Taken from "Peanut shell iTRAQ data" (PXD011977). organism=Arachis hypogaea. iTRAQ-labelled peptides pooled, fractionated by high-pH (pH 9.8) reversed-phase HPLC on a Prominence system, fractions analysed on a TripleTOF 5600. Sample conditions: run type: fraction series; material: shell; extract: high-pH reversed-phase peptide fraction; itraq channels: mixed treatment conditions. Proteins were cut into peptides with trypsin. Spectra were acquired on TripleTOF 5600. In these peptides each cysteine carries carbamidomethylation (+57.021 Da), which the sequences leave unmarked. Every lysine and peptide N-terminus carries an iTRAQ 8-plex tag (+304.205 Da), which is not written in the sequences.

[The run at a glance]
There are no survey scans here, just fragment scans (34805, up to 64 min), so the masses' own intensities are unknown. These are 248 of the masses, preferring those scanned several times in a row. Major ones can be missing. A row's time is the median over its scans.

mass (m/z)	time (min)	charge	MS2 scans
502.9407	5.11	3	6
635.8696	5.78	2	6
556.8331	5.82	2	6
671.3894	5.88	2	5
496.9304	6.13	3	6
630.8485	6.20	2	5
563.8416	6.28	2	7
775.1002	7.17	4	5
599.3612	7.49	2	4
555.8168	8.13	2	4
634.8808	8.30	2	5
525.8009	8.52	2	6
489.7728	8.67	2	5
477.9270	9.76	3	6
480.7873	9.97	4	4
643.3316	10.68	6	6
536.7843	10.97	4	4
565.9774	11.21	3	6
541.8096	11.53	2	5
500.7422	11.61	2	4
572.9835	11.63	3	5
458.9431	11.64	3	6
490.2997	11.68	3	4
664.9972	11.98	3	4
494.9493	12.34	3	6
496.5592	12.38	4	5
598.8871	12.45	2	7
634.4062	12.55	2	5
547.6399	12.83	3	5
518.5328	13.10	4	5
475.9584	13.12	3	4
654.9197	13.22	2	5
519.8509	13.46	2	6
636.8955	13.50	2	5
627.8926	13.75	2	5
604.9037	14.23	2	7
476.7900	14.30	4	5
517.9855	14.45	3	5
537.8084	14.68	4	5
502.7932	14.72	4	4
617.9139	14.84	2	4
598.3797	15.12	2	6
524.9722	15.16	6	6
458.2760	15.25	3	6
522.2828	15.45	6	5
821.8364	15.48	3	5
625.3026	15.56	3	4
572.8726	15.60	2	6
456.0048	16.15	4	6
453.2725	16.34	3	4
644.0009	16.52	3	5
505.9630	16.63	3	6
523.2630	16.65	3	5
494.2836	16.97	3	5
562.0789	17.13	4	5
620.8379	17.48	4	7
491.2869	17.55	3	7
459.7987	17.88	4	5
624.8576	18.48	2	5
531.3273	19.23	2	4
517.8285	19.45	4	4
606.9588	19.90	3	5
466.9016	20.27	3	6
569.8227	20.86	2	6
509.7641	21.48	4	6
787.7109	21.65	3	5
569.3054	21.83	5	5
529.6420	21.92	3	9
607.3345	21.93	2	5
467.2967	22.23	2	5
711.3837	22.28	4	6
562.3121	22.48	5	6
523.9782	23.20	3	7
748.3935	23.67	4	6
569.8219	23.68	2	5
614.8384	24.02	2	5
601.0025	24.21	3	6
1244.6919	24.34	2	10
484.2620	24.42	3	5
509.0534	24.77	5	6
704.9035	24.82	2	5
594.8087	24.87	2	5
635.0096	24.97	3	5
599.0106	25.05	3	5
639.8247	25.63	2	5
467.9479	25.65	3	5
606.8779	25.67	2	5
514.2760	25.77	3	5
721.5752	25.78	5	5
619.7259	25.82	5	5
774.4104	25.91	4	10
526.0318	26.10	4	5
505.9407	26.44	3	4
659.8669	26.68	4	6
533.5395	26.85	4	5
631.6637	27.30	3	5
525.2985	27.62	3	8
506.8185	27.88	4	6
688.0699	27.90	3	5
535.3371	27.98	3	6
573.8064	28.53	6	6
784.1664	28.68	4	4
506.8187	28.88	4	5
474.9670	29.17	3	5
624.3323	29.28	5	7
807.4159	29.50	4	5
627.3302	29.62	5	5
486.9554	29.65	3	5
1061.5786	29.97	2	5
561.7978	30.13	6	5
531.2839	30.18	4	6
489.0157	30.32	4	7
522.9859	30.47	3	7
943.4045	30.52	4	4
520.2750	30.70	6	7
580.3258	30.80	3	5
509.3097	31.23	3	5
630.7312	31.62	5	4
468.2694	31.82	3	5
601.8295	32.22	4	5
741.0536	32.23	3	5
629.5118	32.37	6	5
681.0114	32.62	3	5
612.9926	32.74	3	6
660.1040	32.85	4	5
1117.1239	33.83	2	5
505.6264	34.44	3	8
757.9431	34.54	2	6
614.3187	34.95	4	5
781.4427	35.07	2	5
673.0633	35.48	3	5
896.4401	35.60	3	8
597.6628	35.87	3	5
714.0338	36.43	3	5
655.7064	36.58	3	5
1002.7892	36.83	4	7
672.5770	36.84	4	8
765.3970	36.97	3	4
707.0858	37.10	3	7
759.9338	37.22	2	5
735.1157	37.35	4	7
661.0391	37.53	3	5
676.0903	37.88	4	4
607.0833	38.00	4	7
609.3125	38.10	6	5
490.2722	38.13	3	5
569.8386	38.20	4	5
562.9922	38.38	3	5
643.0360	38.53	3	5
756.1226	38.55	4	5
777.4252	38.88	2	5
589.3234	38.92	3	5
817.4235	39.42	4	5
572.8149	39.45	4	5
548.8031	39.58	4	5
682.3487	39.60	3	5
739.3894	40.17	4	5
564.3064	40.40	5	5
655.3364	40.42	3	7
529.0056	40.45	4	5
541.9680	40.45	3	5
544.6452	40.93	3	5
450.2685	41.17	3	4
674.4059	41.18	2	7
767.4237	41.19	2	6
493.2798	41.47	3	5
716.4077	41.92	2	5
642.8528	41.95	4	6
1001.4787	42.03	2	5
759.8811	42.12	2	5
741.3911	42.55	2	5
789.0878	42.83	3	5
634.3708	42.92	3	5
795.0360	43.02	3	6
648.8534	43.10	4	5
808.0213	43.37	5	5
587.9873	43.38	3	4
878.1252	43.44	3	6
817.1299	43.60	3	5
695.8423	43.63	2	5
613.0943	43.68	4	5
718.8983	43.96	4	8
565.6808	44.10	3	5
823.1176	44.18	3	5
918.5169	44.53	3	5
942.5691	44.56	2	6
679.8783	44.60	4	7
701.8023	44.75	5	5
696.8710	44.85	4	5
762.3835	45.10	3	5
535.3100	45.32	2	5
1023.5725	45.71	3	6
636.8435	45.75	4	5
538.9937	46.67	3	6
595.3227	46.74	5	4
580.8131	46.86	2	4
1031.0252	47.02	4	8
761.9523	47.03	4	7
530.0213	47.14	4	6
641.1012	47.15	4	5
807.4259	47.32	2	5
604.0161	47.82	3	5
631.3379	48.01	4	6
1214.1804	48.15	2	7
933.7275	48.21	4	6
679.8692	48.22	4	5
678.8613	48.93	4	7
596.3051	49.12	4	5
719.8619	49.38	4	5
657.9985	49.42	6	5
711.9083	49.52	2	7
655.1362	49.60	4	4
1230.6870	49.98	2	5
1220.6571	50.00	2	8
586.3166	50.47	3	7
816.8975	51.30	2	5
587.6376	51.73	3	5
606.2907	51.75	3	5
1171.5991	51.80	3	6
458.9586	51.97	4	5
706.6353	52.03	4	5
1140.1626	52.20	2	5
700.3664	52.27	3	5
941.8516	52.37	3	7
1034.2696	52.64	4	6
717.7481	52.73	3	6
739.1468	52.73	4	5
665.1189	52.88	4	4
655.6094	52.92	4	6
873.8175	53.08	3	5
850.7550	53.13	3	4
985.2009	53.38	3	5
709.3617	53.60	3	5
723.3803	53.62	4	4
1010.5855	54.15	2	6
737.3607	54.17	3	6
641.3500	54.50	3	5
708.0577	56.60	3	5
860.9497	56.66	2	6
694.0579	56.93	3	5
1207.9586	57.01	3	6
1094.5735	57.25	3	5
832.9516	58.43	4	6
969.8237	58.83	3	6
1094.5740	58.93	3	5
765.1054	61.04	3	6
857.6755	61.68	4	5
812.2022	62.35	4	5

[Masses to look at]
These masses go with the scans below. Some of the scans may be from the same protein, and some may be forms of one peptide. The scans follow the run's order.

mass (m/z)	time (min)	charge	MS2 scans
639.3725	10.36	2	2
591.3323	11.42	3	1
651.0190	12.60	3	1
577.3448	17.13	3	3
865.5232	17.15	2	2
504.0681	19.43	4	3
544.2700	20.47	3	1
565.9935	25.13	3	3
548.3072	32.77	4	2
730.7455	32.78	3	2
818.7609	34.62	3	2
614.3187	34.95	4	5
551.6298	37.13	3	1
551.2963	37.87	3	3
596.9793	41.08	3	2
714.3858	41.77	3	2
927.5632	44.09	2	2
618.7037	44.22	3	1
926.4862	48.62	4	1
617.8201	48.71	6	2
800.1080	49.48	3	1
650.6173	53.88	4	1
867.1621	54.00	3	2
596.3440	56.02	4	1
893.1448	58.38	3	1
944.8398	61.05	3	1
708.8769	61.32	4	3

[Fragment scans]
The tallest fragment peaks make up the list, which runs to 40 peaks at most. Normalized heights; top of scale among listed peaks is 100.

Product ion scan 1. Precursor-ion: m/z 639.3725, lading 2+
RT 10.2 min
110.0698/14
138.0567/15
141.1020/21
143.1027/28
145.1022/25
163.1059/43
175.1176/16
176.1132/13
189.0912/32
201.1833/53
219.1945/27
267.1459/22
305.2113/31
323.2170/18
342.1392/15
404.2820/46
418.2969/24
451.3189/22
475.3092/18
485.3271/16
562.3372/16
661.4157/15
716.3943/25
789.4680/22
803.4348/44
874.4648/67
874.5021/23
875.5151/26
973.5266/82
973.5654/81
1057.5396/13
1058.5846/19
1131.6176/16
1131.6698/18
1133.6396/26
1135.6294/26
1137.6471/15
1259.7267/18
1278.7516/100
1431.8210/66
Likeliest peptide: VASVQISNR [firm]
Protein: Uncharacterized protein (Ahy_A07g031073, A0A445C2U4)
Fragment ions: y1 at 175.12, y6 at 716.39, y7 at 803.43, y8 at 874.46, b1 at 404.28, b2 at 475.31, b3 at 562.34, b4 at 661.42, b5 at 789.47, whole tag at 305.21

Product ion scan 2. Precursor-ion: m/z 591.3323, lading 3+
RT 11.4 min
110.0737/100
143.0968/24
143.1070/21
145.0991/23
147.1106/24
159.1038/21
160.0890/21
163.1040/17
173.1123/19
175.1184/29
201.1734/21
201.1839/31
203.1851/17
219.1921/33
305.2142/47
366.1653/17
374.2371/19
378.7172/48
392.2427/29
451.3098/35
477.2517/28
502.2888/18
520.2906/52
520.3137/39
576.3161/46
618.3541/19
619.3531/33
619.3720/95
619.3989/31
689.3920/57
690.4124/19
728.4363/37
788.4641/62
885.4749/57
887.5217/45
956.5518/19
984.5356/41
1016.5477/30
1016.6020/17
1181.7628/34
Likeliest peptide: SQVHEVVLVGGSTR [firm]
Protein: Heat shock 70 kDa protein (Ahy_A01g001390, A0A445EN20)
Fragment ions: y1 at 175.12, y6 at 576.32, y7 at 689.39, y8 at 788.46, y9 at 887.52, b1 at 392.24, b3 at 619.37, b4 2+ at 378.72, b5 at 885.47, b6 at 984.54, b2-H2O at 502.29, imm. H at 110.07, whole tag at 305.21

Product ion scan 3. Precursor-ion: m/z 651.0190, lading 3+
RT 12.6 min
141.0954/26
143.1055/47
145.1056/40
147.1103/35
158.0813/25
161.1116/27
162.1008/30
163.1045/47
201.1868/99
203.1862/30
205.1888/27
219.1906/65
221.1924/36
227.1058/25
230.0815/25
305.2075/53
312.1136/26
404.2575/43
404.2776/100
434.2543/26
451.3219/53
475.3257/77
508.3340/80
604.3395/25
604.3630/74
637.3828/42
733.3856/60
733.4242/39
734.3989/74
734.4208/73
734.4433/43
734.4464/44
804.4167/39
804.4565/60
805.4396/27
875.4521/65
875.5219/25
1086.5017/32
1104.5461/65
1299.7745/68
Likeliest peptide: VAEEAANN(+0.98)LPEGK [tentative] or VAEEAAN(+0.98)NLPEGK [tentative]
Protein: Uncharacterized protein (Ahy_B07g086242, A0A444Y998)
Fragment ions (best match): y1 at 451.32, y2 at 508.33, y3 at 637.38, y4 at 734.44, b1 at 404.28, b2 at 475.33, b3 at 604.36, b5 at 804.46, b8 at 1104.55

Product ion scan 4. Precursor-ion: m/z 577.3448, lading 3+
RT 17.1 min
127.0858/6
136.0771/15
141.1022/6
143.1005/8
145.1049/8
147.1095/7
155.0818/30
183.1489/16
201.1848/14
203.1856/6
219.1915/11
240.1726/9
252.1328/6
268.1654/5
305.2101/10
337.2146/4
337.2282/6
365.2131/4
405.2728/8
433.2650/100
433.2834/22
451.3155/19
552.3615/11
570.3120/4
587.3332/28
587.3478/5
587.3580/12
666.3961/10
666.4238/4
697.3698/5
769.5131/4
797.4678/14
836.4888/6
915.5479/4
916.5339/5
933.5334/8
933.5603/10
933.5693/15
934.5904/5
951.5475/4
Likeliest peptide: QPGPIPGINTK [firm]
Protein: Lactoylglutathione lyase (Ahy_A04g021207, A0A445DJL0)
Fragment ions: y1 at 451.32, y2 at 552.36, y3 at 666.40, y6 at 933.57, b1 at 433.27, b3 at 587.35, b5 at 797.47, b7 at 951.55, y6-H2O at 915.55, y6-NH3 at 916.53, b3-NH3 at 570.31, b7-H2O at 933.53, a1 at 405.27, int. PG-CO at 127.09, int. PG at 155.08, int. PGP at 252.13, int. GPI at 268.17, int. PGPI at 365.21, whole tag at 305.21

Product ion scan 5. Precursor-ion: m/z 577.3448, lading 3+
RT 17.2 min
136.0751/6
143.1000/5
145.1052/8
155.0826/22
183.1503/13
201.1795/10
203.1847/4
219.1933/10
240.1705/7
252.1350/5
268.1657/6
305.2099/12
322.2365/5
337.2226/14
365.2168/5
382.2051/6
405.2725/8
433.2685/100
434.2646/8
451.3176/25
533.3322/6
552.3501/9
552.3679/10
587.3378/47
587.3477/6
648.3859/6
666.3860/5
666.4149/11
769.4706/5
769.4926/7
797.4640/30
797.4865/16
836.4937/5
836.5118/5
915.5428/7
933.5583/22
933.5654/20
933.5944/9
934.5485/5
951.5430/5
The same precursor as scan 4 and at about the same time. Shared peaks include that scan's b1, b3, b5, b7, y1, y2 and y6.
Likeliest peptide: QPGPIPGINTK [firm]
Protein: Lactoylglutathione lyase (Ahy_A04g021207, A0A445DJL0)
Fragment ions: y1 at 451.32, y2 at 552.37, y3 at 666.41, y5 at 836.51, y6 at 933.57, b1 at 433.27, b3 at 587.35, b5 at 797.49, b7 at 951.54, y3-H2O at 648.39, y6-H2O at 915.54, b4-H2O at 666.39, b7-H2O at 933.56, b7-NH3 at 934.55, a1 at 405.27, int. PG at 155.08, int. PGP at 252.14, int. GPI at 268.17, int. PGPI at 365.22, int. PGIN at 382.21, whole tag at 305.21

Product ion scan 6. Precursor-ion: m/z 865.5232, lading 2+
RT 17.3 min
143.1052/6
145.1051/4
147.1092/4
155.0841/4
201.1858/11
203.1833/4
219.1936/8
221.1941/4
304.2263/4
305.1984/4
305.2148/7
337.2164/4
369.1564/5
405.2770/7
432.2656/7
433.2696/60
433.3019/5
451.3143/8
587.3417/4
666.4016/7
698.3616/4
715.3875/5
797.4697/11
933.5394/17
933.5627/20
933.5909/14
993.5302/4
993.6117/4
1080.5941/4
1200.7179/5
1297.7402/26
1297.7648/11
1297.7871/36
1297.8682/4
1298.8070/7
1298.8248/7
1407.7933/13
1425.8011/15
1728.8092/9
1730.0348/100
The same neutral mass as scan 4, in a different charge state and at about the same time. The peaks in common include that scan's b1, b3, b5, y1, y3 and y6.
Likeliest peptide: QPGPIPGINTK [firm]
Protein: Lactoylglutathione lyase (Ahy_A04g021207, A0A445DJL0)
Fragment ions: y1 at 451.31, y3 at 666.40, y6 at 933.56, y9 at 1200.72, y10 at 1297.79, b1 at 433.27, b3 at 587.34, b5 at 797.47, y1-H2O at 433.30, b7-H2O at 933.54, a1 at 405.28, parent at 1730.03

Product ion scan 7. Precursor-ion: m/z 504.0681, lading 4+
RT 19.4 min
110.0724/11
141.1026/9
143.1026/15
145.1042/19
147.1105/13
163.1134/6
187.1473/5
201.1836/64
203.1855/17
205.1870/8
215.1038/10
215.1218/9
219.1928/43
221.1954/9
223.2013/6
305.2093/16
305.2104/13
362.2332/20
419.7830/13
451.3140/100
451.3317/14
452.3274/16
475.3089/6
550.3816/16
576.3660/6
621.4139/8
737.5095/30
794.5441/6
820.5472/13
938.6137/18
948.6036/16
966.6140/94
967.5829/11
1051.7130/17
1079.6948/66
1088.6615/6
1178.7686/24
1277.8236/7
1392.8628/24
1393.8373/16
Likeliest peptide: KTQLVVDAVK [firm]
Protein: Uncharacterized protein (Ahy_A05g021779, A0A445CYG4)
Fragment ions: y1 at 451.31, y2 at 550.38, y3 at 621.41, b1 at 737.51, b2 2+ at 419.78, b3 at 966.61, b4 at 1079.69, b5 at 1178.77, b6 at 1277.82, b7 at 1392.86, b2-H2O at 820.55, b3-H2O at 948.60, a3 at 938.61, whole tag at 305.21

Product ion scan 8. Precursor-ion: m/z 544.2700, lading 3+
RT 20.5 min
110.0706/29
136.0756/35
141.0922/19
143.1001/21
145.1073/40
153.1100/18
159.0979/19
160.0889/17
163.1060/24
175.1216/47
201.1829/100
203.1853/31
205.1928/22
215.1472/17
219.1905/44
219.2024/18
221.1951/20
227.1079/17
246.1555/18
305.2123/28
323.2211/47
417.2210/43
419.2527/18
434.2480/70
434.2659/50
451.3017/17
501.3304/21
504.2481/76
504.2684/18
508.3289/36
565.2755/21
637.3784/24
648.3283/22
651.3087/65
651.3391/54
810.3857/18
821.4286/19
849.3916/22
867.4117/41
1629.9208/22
Likeliest peptide: EMTGSGIFSGNAR [firm]
Protein: DUF4057 domain-containing protein (Ahy_A10g050278, A0A445B915)
Fragment ions: y1 at 175.12, y2 at 246.16, y4 at 417.22, y5 at 504.25, y6 at 651.31, y8 at 821.43, b1 at 434.25, b5 at 810.39, b6 at 867.41, b3-H2O at 648.33, b6-H2O at 849.39, whole tag at 305.21

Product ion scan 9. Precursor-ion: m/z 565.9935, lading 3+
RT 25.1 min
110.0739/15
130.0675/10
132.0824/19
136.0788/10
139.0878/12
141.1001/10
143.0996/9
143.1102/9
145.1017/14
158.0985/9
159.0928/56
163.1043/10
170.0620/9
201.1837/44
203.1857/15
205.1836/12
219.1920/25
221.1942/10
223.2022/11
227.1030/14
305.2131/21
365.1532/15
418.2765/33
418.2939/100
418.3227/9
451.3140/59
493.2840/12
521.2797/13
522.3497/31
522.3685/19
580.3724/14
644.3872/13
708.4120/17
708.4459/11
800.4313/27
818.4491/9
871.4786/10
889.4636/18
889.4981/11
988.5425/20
Likeliest peptide: LPESSAVWAK [firm]
Protein: HpcH/HpaI aldolase/citrate lyase domain-containing protein (Ahy_B04g069020, A0A444ZBE2)
Fragment ions: y1 at 451.31, y2 at 522.35, b1 at 418.29, b3 at 644.39, b5 at 818.45, b6 at 889.50, b7 at 988.54, b5-H2O at 800.43, b6-H2O at 871.48, int. PE at 227.10, imm. W at 159.09

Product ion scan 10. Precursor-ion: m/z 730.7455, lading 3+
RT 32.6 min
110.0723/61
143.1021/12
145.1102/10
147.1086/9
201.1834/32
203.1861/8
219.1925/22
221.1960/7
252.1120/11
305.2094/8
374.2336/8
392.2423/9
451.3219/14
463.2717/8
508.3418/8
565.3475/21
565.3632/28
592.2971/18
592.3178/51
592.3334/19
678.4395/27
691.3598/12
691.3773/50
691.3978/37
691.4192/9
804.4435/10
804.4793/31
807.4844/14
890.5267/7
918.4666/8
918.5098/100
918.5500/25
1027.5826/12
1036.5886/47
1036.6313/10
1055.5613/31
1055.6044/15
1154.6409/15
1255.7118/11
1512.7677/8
Likeliest peptide: SAEVINHVTQELGGK [firm]
Protein: Lactoylglutathione lyase (Ahy_A04g021207, A0A445DJL0)
Fragment ions: y1 at 451.32, y2 at 508.34, y3 at 565.36, y4 at 678.44, y5 at 807.48, y7 at 1036.59, b1 at 392.24, b2 at 463.27, b3 at 592.32, b4 at 691.40, b5 at 804.48, b6 at 918.51, b7 at 1055.56, b8 at 1154.64, b9 at 1255.71, b11 at 1512.77, b12-H2O 2+ at 804.44, a7 at 1027.58, imm. H at 110.07, whole tag at 305.21

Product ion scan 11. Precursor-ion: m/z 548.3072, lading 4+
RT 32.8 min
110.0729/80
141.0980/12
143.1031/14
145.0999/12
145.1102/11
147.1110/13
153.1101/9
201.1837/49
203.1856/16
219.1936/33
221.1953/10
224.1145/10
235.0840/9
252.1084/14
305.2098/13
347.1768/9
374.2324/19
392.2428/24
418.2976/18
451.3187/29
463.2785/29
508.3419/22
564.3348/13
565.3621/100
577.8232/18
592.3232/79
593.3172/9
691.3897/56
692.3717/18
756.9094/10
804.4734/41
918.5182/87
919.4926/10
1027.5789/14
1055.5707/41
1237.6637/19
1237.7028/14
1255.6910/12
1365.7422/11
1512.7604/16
Same neutral mass as scan 10, at another charge and at about the same time. Recurring here: scan 10's b4, b5, b6, b7, b9, y1, y2 and y3.
Likeliest peptide: SAEVINHVTQELGGK [firm]
Protein: Lactoylglutathione lyase (Ahy_A04g021207, A0A445DJL0)
Fragment ions: y1 at 451.32, y2 at 508.34, y3 at 565.36, b1 at 392.24, b2 at 463.28, b3 at 592.32, b4 at 691.39, b5 at 804.47, b6 at 918.52, b7 at 1055.57, b8 2+ at 577.82, b9 at 1255.69, b10 2+ at 692.37, b11 2+ at 756.91, b9-H2O at 1237.70, b10-H2O at 1365.74, a3 at 564.33, a7 at 1027.58, int. NH-CO at 224.11, int. NH at 252.11, imm. H at 110.07, whole tag at 305.21

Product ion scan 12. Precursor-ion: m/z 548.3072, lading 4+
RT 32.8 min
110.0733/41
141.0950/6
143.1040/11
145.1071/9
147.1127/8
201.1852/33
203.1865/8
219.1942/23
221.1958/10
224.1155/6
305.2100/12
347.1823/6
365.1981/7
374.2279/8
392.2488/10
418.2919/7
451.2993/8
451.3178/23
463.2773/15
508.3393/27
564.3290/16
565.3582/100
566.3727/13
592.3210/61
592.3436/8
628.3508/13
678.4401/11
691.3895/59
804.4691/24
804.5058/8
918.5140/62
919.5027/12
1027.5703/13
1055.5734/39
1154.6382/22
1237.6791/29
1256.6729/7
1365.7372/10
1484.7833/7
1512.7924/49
Same precursor as scan 11 and at about the same time. Recurring here: scan 11's b3, b4, b5, b6, b7, y1, y2 and y3.
Likeliest peptide: SAEVINHVTQELGGK [firm]
Protein: Lactoylglutathione lyase (Ahy_A04g021207, A0A445DJL0)
Fragment ions: y1 at 451.32, y2 at 508.34, y3 at 565.36, y4 at 678.44, b1 at 392.25, b2 at 463.28, b3 at 592.32, b4 at 691.39, b5 at 804.47, b6 at 918.51, b7 at 1055.57, b8 at 1154.64, b9 2+ at 628.35, b11 at 1512.79, b9-H2O at 1237.68, b10-H2O at 1365.74, a3 at 564.33, imm. H at 110.07, whole tag at 305.21

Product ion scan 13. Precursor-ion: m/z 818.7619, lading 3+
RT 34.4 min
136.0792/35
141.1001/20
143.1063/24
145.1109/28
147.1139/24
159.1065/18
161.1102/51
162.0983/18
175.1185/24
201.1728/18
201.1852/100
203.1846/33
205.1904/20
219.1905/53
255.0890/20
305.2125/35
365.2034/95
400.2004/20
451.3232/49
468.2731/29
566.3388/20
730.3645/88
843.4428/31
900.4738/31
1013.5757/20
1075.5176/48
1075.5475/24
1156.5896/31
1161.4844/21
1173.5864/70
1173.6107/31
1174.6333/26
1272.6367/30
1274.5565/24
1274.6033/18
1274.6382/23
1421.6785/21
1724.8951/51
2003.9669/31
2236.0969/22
Likeliest peptide: YFDLGLPYRDQTDDK [firm]
Protein: Isocitrate dehydrogenase [NADP] (Ahy_A07g032256, A0A444YCA5)
Fragment ions: y1 at 451.32, y2 at 566.34, y12 at 1724.90, b1 at 468.27, b3 at 730.36, b4 at 843.44, b5 at 900.47, b6 at 1013.58, b14 at 2003.97, whole tag at 305.21

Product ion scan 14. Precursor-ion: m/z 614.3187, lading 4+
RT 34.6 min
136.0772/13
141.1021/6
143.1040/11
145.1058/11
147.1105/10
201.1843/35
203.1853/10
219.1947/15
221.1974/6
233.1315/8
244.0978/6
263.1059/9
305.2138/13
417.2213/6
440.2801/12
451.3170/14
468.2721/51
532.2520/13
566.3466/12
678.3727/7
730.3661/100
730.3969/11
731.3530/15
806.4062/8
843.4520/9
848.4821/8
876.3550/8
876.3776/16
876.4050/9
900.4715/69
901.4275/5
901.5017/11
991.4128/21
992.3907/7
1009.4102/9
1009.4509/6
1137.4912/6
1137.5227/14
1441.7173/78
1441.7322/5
The same neutral mass as scan 13, at another charge and at about the same time. Shared peaks include scan 13's b1, b3, b4, b5, y1 and y2.
Likeliest peptide: YFDLGLPYRDQTDDK [firm]
Protein: Isocitrate dehydrogenase [NADP] (Ahy_A07g032256, A0A444YCA5)
Fragment ions: y1 at 451.32, y2 at 566.35, y9 at 1441.72, y11 2+ at 806.41, b1 at 468.27, b3 at 730.37, b4 at 843.45, b5 at 900.47, a1 at 440.28, int. PYR at 417.22, int. PYRD at 532.25, imm. Y at 136.08, whole tag at 305.21

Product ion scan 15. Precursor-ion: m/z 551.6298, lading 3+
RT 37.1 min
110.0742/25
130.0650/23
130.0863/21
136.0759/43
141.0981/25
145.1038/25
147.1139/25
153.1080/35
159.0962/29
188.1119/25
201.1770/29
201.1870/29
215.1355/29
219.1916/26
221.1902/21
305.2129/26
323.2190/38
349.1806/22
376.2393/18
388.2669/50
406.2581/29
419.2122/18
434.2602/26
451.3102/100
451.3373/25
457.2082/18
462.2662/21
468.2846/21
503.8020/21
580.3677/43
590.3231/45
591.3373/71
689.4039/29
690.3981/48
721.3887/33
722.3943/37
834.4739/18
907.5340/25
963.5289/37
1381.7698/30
Likeliest peptide: TWELEVGALSSR picked at isotope +1 [firm]
Protein: DUF7705 domain-containing protein (Ahy_B09g096110, A0A444XIL3)
Fragment ions: y3 at 349.18, y4 at 462.27, y6 at 590.32, y7 at 689.40, b1 at 406.26, b3 at 721.39, b4 at 834.47, whole tag at 305.21, b3 isotope at 722.39

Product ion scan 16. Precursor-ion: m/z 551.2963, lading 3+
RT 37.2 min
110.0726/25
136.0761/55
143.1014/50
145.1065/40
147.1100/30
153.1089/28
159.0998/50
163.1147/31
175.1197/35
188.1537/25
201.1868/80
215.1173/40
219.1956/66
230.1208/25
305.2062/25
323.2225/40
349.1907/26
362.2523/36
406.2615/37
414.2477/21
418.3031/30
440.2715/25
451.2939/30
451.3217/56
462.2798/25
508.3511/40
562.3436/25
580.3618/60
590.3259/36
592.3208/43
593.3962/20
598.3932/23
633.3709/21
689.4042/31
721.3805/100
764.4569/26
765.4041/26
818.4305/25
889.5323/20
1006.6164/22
Likeliest peptide: TWELEVGALSSR [good]
Protein: DUF7705 domain-containing protein (Ahy_B09g096110, A0A444XIL3)
Fragment ions: y1 at 175.12, y6 at 590.33, y7 at 689.40, y8 at 818.43, b1 at 406.26, b3 at 721.38

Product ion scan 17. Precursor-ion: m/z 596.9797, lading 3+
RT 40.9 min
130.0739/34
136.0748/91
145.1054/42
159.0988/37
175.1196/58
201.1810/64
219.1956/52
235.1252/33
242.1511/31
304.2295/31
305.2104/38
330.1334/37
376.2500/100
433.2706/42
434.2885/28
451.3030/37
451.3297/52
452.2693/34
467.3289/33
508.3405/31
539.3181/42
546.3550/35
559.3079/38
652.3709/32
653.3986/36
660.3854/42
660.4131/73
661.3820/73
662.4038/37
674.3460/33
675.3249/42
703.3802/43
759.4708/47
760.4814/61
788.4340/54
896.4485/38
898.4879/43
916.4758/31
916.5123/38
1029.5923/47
Likeliest peptide: no confident match

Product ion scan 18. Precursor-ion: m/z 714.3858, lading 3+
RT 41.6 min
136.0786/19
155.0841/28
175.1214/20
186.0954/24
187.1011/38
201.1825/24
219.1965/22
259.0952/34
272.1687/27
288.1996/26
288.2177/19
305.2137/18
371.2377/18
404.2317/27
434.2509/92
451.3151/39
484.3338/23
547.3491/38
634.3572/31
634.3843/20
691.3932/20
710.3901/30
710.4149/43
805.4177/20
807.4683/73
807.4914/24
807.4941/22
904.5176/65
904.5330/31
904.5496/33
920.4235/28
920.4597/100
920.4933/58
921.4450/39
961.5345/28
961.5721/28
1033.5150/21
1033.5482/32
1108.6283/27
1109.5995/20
Likeliest peptide: ELSGNDIFGPPPEIVPR [firm]
Protein: DUF4057 domain-containing protein (Ahy_A10g050278, A0A445B915)
Fragment ions: y1 at 175.12, y2 at 272.17, y3 at 371.24, y4 at 484.33, y6 at 710.41, y7 at 807.47, y8 at 904.52, y9 at 961.53, y10 at 1108.63, b1 at 434.25, b2 at 547.35, b4 at 691.39, b6 at 920.46, b7 at 1033.55, whole tag at 305.21

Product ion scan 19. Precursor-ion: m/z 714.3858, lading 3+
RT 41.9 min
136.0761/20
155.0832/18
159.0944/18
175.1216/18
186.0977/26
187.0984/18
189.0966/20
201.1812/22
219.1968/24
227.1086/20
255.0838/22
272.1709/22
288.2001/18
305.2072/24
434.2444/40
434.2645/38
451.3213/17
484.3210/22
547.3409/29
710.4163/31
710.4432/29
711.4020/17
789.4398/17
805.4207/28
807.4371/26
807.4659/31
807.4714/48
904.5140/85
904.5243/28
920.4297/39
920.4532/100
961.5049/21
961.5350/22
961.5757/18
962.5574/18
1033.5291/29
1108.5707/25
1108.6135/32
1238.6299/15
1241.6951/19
The same precursor as scan 18 and at about the same time. The peaks in common include that scan's b7, y1, y2, y6, y7, y8, y9 and y10.
Likeliest peptide: ELSGNDIFGPPPEIVPR [firm]
Protein: DUF4057 domain-containing protein (Ahy_A10g050278, A0A445B915)
Fragment ions: y1 at 175.12, y2 at 272.17, y4 at 484.32, y6 at 710.42, y7 at 807.47, y8 at 904.52, y9 at 961.54, y10 at 1108.61, b2 at 547.34, b5 at 805.42, b6 at 920.45, b7 at 1033.53

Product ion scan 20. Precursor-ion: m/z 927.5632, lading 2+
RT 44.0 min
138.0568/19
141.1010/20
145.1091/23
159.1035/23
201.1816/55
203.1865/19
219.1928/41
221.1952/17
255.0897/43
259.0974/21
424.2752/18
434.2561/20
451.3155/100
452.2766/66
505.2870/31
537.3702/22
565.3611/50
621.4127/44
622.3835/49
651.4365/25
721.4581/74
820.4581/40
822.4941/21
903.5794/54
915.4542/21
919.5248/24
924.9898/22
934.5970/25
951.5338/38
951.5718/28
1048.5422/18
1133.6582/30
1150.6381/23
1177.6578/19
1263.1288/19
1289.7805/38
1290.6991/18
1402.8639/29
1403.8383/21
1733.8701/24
Likeliest peptide: FLGVTEPELLK [firm]
Protein: Uncharacterized protein (Ahy_A07g031073, A0A445C2U4)
Fragment ions: y1 at 451.32, y5 at 903.58, y7 at 1133.66, y9 at 1289.78, y10 at 1402.86, b1 at 452.28, b2 at 565.36, b3 at 622.38, b4 at 721.46, b5 at 822.49, b6 at 951.53, b8 at 1177.66, b9 at 1290.70, a1 at 424.28, a2 at 537.37

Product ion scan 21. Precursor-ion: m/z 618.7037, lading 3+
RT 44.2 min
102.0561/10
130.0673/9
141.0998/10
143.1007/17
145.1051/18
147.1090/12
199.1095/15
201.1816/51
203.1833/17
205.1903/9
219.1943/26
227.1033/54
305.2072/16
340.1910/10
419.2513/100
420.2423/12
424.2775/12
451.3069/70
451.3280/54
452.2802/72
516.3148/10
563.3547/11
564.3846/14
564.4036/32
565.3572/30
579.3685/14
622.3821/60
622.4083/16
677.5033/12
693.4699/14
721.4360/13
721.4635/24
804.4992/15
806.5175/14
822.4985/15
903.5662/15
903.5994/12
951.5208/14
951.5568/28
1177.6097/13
The same neutral mass as scan 20, at another charge and at about the same time. Shared peaks include that scan's b1, b2, b3, b4, b5, y1 and y5.
Likeliest peptide: FLGVTEPELLK [firm]
Protein: Uncharacterized protein (Ahy_A07g031073, A0A445C2U4)
Fragment ions: y1 at 451.31, y2 at 564.40, y4 at 806.52, y5 at 903.57, b1 at 452.28, b2 at 565.36, b3 at 622.38, b4 at 721.46, b5 at 822.50, b6 at 951.56, b5-H2O at 804.50, a1 at 424.28

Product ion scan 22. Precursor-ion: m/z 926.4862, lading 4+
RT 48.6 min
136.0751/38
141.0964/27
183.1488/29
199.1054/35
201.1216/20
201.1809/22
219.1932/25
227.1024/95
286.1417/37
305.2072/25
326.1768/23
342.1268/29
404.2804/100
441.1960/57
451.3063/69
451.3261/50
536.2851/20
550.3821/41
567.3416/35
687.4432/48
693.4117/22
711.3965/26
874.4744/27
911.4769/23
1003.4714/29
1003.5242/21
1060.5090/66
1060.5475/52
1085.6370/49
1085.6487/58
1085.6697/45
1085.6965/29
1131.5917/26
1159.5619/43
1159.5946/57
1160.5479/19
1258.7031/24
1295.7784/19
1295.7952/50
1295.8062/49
Likeliest peptide: VYGSYEGVVEDPEVDAVYMPLPTSLHVK picked at isotope +1 [good]
Protein: Uncharacterized protein (Ahy_A05g021779, A0A445CYG4)
Fragment ions: y1 at 451.33, y2 at 550.38, y3 at 687.44, y7 at 1085.67, y9 at 1295.80, b1 at 404.28, b2 at 567.34, b4 at 711.40, b5 at 874.47, b7 at 1060.51, b8 at 1159.59, a8 at 1131.59, int. EGV at 286.14, int. EDP at 342.13, int. VEDP at 441.20, int. PTSLH at 536.29, imm. Y at 136.08

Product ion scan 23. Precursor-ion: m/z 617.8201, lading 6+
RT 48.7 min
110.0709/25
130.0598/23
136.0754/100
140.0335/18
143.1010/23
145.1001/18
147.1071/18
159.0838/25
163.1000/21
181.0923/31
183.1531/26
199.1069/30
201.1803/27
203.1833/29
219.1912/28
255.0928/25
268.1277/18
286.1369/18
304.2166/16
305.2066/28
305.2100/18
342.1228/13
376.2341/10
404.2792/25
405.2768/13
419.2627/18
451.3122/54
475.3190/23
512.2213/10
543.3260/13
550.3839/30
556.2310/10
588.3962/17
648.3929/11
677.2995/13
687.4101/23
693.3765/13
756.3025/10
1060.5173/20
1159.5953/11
Likeliest peptide: VYGSYEGVVEDPEVDAVYMPLPTSLHVK [good]
Protein: Uncharacterized protein (Ahy_A05g021779, A0A445CYG4)
Fragment ions: y1 at 451.31, y2 at 550.38, y7 2+ at 543.33, y9 2+ at 648.39, b1 at 404.28, b7 at 1060.52, b8 at 1159.60, b4-H2O at 693.38, int. EGV-H2O at 268.13, int. EGV at 286.14, imm. H at 110.07, imm. Y at 136.08, whole tag at 305.21

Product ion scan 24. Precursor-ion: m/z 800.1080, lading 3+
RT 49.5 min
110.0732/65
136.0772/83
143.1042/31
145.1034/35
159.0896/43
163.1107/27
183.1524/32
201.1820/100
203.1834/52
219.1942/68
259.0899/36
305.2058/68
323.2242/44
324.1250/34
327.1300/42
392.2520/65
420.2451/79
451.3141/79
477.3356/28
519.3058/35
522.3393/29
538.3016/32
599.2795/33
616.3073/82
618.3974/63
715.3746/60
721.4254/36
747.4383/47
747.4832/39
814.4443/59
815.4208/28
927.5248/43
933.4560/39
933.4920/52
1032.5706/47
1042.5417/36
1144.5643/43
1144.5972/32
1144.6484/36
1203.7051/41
Likeliest peptide: SLIEPDGGALVDLVVPESQR [good]
Protein: sulfate adenylyltransferase (Ahy_A04g017428, A0A445DB21)
Fragment ions: y5 at 616.31, y6 at 715.37, y7 at 814.44, y8 at 927.52, y9 at 1042.54, b1 at 392.25, b9 at 1144.60, y5-NH3 at 599.28, a2 at 477.34, int. PDGG at 327.13

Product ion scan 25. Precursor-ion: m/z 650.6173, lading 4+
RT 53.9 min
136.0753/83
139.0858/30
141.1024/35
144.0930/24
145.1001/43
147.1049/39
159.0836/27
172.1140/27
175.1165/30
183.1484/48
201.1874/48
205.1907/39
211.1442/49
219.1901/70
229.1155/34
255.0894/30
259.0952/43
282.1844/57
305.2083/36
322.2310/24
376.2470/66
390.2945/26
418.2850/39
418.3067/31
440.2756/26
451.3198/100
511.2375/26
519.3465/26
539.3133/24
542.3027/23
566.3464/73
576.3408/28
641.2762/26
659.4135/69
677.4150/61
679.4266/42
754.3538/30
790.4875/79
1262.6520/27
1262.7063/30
Likeliest peptide: ITGTLIDEDPLAIYTIDK [good]
Protein: FAS1 domain-containing protein (Ahy_A01g004581, A0A445EWG1)
Fragment ions: y1 at 451.32, y2 at 566.35, y3 at 679.43, b2 at 519.35, b4 at 677.42, int. PLA at 282.18, imm. Y at 136.08

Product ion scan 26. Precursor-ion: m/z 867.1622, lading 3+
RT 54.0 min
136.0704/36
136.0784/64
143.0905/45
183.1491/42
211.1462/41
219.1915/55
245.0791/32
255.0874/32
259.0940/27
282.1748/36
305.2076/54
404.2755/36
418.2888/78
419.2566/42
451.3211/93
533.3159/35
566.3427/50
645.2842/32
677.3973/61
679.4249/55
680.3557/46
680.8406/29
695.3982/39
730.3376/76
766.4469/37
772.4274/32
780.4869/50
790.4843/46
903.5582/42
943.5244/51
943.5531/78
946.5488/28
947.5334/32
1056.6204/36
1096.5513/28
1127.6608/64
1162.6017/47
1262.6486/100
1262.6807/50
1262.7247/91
Same neutral mass as scan 25, at another charge and at about the same time. Shared peaks include that scan's y1, y2 and y3.
Likeliest peptide: ITGTLIDEDPLAIYTIDK [firm]
Protein: FAS1 domain-containing protein (Ahy_A01g004581, A0A445EWG1)
Fragment ions: y1 at 451.32, y2 at 566.34, y3 at 679.42, y4 at 780.49, y5 at 943.55, y6 at 1056.62, y7 at 1127.66, b1 at 418.29, b5 at 790.48, b9 at 1262.68, imm. Y at 136.08

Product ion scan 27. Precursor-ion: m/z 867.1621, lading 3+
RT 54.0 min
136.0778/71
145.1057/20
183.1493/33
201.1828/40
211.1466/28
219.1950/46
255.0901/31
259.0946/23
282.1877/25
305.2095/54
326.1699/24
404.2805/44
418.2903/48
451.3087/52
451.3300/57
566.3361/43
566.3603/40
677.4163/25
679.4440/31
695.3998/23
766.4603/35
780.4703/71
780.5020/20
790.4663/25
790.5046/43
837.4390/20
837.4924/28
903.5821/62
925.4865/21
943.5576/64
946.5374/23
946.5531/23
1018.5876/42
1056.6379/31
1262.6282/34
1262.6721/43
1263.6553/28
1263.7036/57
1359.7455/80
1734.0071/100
The same precursor as scan 26 and at about the same time. The peaks in common include that scan's b1, b9, y2, y4, y5 and y6.
Likeliest peptide: ITGTLIDEDPLAIYTIDK [firm]
Protein: FAS1 domain-containing protein (Ahy_A01g004581, A0A445EWG1)
Fragment ions: y2 at 566.34, y4 at 780.47, y5 at 943.56, y6 at 1056.64, b1 at 418.29, b4 at 677.42, b5 at 790.50, b6 at 903.58, b9 at 1262.67, b10 at 1359.75, int. DPL at 326.17, imm. Y at 136.08

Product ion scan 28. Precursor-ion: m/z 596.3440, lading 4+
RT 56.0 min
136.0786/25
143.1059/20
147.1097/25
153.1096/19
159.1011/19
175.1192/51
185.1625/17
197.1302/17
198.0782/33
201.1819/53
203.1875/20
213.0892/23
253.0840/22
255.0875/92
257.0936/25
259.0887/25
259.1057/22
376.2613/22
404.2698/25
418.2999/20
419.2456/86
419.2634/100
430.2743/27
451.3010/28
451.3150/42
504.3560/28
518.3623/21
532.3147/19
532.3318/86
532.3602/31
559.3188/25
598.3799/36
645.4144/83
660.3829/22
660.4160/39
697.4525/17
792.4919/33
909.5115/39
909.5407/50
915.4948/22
Likeliest peptide: NILNGTVFREPILCK [tentative] or NILNGTVFREPIICK [speculative]
I/L variants: identical fragment masses.
Protein: Isocitrate dehydrogenase [NADP] (Ahy_A07g032256, A0A444YCA5)
Fragment ions (best match): y1 at 451.32, y6 2+ at 532.31, b1 at 419.26, b2 at 532.33, b3 at 645.41, b9 2+ at 660.38

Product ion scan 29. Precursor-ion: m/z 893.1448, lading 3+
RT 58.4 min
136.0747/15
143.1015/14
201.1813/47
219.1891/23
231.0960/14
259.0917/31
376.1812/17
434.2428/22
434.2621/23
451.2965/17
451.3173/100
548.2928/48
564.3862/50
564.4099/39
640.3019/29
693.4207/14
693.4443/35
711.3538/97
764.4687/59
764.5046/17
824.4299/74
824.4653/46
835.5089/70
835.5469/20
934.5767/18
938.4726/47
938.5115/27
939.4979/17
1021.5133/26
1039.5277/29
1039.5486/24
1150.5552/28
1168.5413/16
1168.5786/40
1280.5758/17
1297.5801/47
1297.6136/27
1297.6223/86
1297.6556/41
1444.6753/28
Likeliest peptide: ENYLNTEEFIDAVAAELK [firm]
Protein: Isocitrate dehydrogenase [NADP] (Ahy_A07g032256, A0A444YCA5)
Fragment ions: y1 at 451.32, y2 at 564.41, y3 at 693.44, y4 at 764.47, y5 at 835.51, y6 at 934.58, b1 at 434.26, b2 at 548.29, b3 at 711.35, b4 at 824.43, b5 at 938.47, b6 at 1039.53, b7 at 1168.58, b8 at 1297.62, b9 at 1444.68, b6-H2O at 1021.51, b7-H2O at 1150.56, b8-NH3 at 1280.58, int. TE at 231.10, int. EE at 259.09, int. FID at 376.18, imm. Y at 136.07

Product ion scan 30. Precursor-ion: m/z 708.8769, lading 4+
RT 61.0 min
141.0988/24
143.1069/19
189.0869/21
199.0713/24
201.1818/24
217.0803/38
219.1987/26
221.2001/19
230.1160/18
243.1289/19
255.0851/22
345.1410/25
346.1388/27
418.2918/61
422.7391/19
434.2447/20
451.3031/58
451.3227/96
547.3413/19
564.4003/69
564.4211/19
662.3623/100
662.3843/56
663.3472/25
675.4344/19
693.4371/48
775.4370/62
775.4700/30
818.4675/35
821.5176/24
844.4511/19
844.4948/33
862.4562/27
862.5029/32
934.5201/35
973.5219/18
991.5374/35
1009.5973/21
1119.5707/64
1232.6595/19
Likeliest peptide: IEDISEQLESFVESTQELK [firm]
Protein: Uncharacterized protein (Ahy_B07g086242, A0A444Y998)
Fragment ions: y1 at 451.32, y2 at 564.40, y3 at 693.44, y4 at 821.52, y6 at 1009.60, b1 at 418.29, b2 at 547.34, b3 at 662.36, b4 at 775.44, b6 at 991.54, b7 at 1119.57, b8 at 1232.66, y3-H2O at 675.43, b6-H2O at 973.52, int. ST at 189.09, int. SE-H2O at 199.07, int. SE at 217.08, int. SEQ at 345.14

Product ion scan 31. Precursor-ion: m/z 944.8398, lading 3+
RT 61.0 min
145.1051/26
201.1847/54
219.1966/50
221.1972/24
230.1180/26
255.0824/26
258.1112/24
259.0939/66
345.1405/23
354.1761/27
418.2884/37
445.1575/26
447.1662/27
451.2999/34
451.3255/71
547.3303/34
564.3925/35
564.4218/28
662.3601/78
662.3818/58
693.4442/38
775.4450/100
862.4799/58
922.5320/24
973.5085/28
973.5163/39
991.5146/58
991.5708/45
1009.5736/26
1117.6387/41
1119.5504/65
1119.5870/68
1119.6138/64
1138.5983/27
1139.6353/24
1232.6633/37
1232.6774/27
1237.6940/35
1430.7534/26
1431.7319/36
Same neutral mass as scan 30, at another charge and at about the same time. Recurring here: that scan's b3, b4, b6, b7, b8, y1, y2 and y3.
Likeliest peptide: IEDISEQLESFVESTQELK [firm]
Protein: Uncharacterized protein (Ahy_B07g086242, A0A444Y998)
Fragment ions: y1 at 451.33, y2 at 564.39, y3 at 693.44, y5 at 922.53, y6 at 1009.57, y7 at 1138.60, y8 at 1237.69, b1 at 418.29, b2 at 547.33, b3 at 662.36, b4 at 775.45, b5 at 862.48, b6 at 991.51, b7 at 1119.59, b8 at 1232.66, y6-H2O at 991.57, b6-H2O at 973.52, b10-H2O at 1430.75, b10-NH3 at 1431.73, int. SEQ at 345.14

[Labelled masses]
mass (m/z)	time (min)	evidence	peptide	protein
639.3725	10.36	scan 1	VASVQISNR	Uncharacterized protein (A0A445C2U4)
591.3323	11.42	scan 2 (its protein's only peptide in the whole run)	SQVHEVVLVGGSTR	Heat shock 70 kDa protein (A0A445EN20) (rests on one peptide)
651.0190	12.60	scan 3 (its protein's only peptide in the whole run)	VAEEAANN(+0.98)LPEGK (uncertain)	Uncharacterized protein (A0A444Y998) (rests on one peptide)
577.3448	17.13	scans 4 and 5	QPGPIPGINTK	Lactoylglutathione lyase (A0A445DJL0)
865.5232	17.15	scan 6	QPGPIPGINTK	Lactoylglutathione lyase (A0A445DJL0)
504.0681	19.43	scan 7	KTQLVVDAVK	Uncharacterized protein (A0A445CYG4)
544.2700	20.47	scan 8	EMTGSGIFSGNAR	DUF4057 domain-containing protein (A0A445B915)
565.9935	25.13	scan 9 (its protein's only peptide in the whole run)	LPESSAVWAK	HpcH/HpaI aldolase/citrate lyase domain-containing protein (A0A444ZBE2) (rests on one peptide)
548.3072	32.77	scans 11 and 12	SAEVINHVTQELGGK	Lactoylglutathione lyase (A0A445DJL0)
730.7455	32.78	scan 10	SAEVINHVTQELGGK	Lactoylglutathione lyase (A0A445DJL0)
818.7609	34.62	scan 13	YFDLGLPYRDQTDDK	Isocitrate dehydrogenase [NADP] (A0A444YCA5)
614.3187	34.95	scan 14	YFDLGLPYRDQTDDK	Isocitrate dehydrogenase [NADP] (A0A444YCA5)
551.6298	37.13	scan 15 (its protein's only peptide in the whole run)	TWELEVGALSSR picked at isotope +1	DUF7705 domain-containing protein (A0A444XIL3) (rests on one peptide)
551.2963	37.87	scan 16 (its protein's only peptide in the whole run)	TWELEVGALSSR	DUF7705 domain-containing protein (A0A444XIL3) (rests on one peptide)
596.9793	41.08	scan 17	not assigned	-
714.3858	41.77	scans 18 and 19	ELSGNDIFGPPPEIVPR	DUF4057 domain-containing protein (A0A445B915)
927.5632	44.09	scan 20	FLGVTEPELLK	Uncharacterized protein (A0A445C2U4)
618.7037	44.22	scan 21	FLGVTEPELLK	Uncharacterized protein (A0A445C2U4)
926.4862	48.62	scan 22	VYGSYEGVVEDPEVDAVYMPLPTSLHVK picked at isotope +1	Uncharacterized protein (A0A445CYG4)
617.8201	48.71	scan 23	VYGSYEGVVEDPEVDAVYMPLPTSLHVK	Uncharacterized protein (A0A445CYG4)
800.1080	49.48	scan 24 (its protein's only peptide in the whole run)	SLIEPDGGALVDLVVPESQR	sulfate adenylyltransferase (A0A445DB21) (rests on one peptide)
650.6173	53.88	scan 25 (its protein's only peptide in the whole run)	ITGTLIDEDPLAIYTIDK	FAS1 domain-containing protein (A0A445EWG1) (rests on one peptide)
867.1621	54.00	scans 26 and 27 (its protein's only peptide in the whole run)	ITGTLIDEDPLAIYTIDK	FAS1 domain-containing protein (A0A445EWG1) (rests on one peptide)
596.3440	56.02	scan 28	NILNGTVFREPILCK (I or L uncertain)	Isocitrate dehydrogenase [NADP] (A0A444YCA5)
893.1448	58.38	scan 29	ENYLNTEEFIDAVAAELK	Isocitrate dehydrogenase [NADP] (A0A444YCA5)
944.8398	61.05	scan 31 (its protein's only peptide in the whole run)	IEDISEQLESFVESTQELK	Uncharacterized protein (A0A444Y998) (rests on one peptide)
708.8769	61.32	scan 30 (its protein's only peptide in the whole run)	IEDISEQLESFVESTQELK	Uncharacterized protein (A0A444Y998) (rests on one peptide)

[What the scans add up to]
- Scans 1, 20 and 21: 2 peptides of Uncharacterized protein (Ahy_A07g031073, A0A445C2U4). These scans cover residues 129-139 and 638-646 of its 789 residues.
- Scans 3, 30 and 31: 2 peptides of Uncharacterized protein (Ahy_B07g086242, A0A444Y998). These scans cover residues 160-172 and 201-219 of its 231 residues.
- Scans 4, 5, 6, 10, 11 and 12: 2 peptides of Lactoylglutathione lyase (Ahy_A04g021207, A0A445DJL0). These scans cover residues 234-248 and 252-262 of its 287 residues.
- Scans 7, 22 and 23: 2 peptides of Uncharacterized protein (Ahy_A05g021779, A0A445CYG4). These scans cover residues 60-87 and 339-348 of its 362 residues.
- Scans 8, 18 and 19: 2 peptides of DUF4057 domain-containing protein (Ahy_A10g050278, A0A445B915). These scans cover residues 76-88 and 166-182 of its 304 residues.
- Scans 13, 14, 28 and 29: 3 peptides of Isocitrate dehydrogenase [NADP] (Ahy_A07g032256, A0A444YCA5). These scans cover residues 43-57, 103-117 and 389-406 of its 411 residues.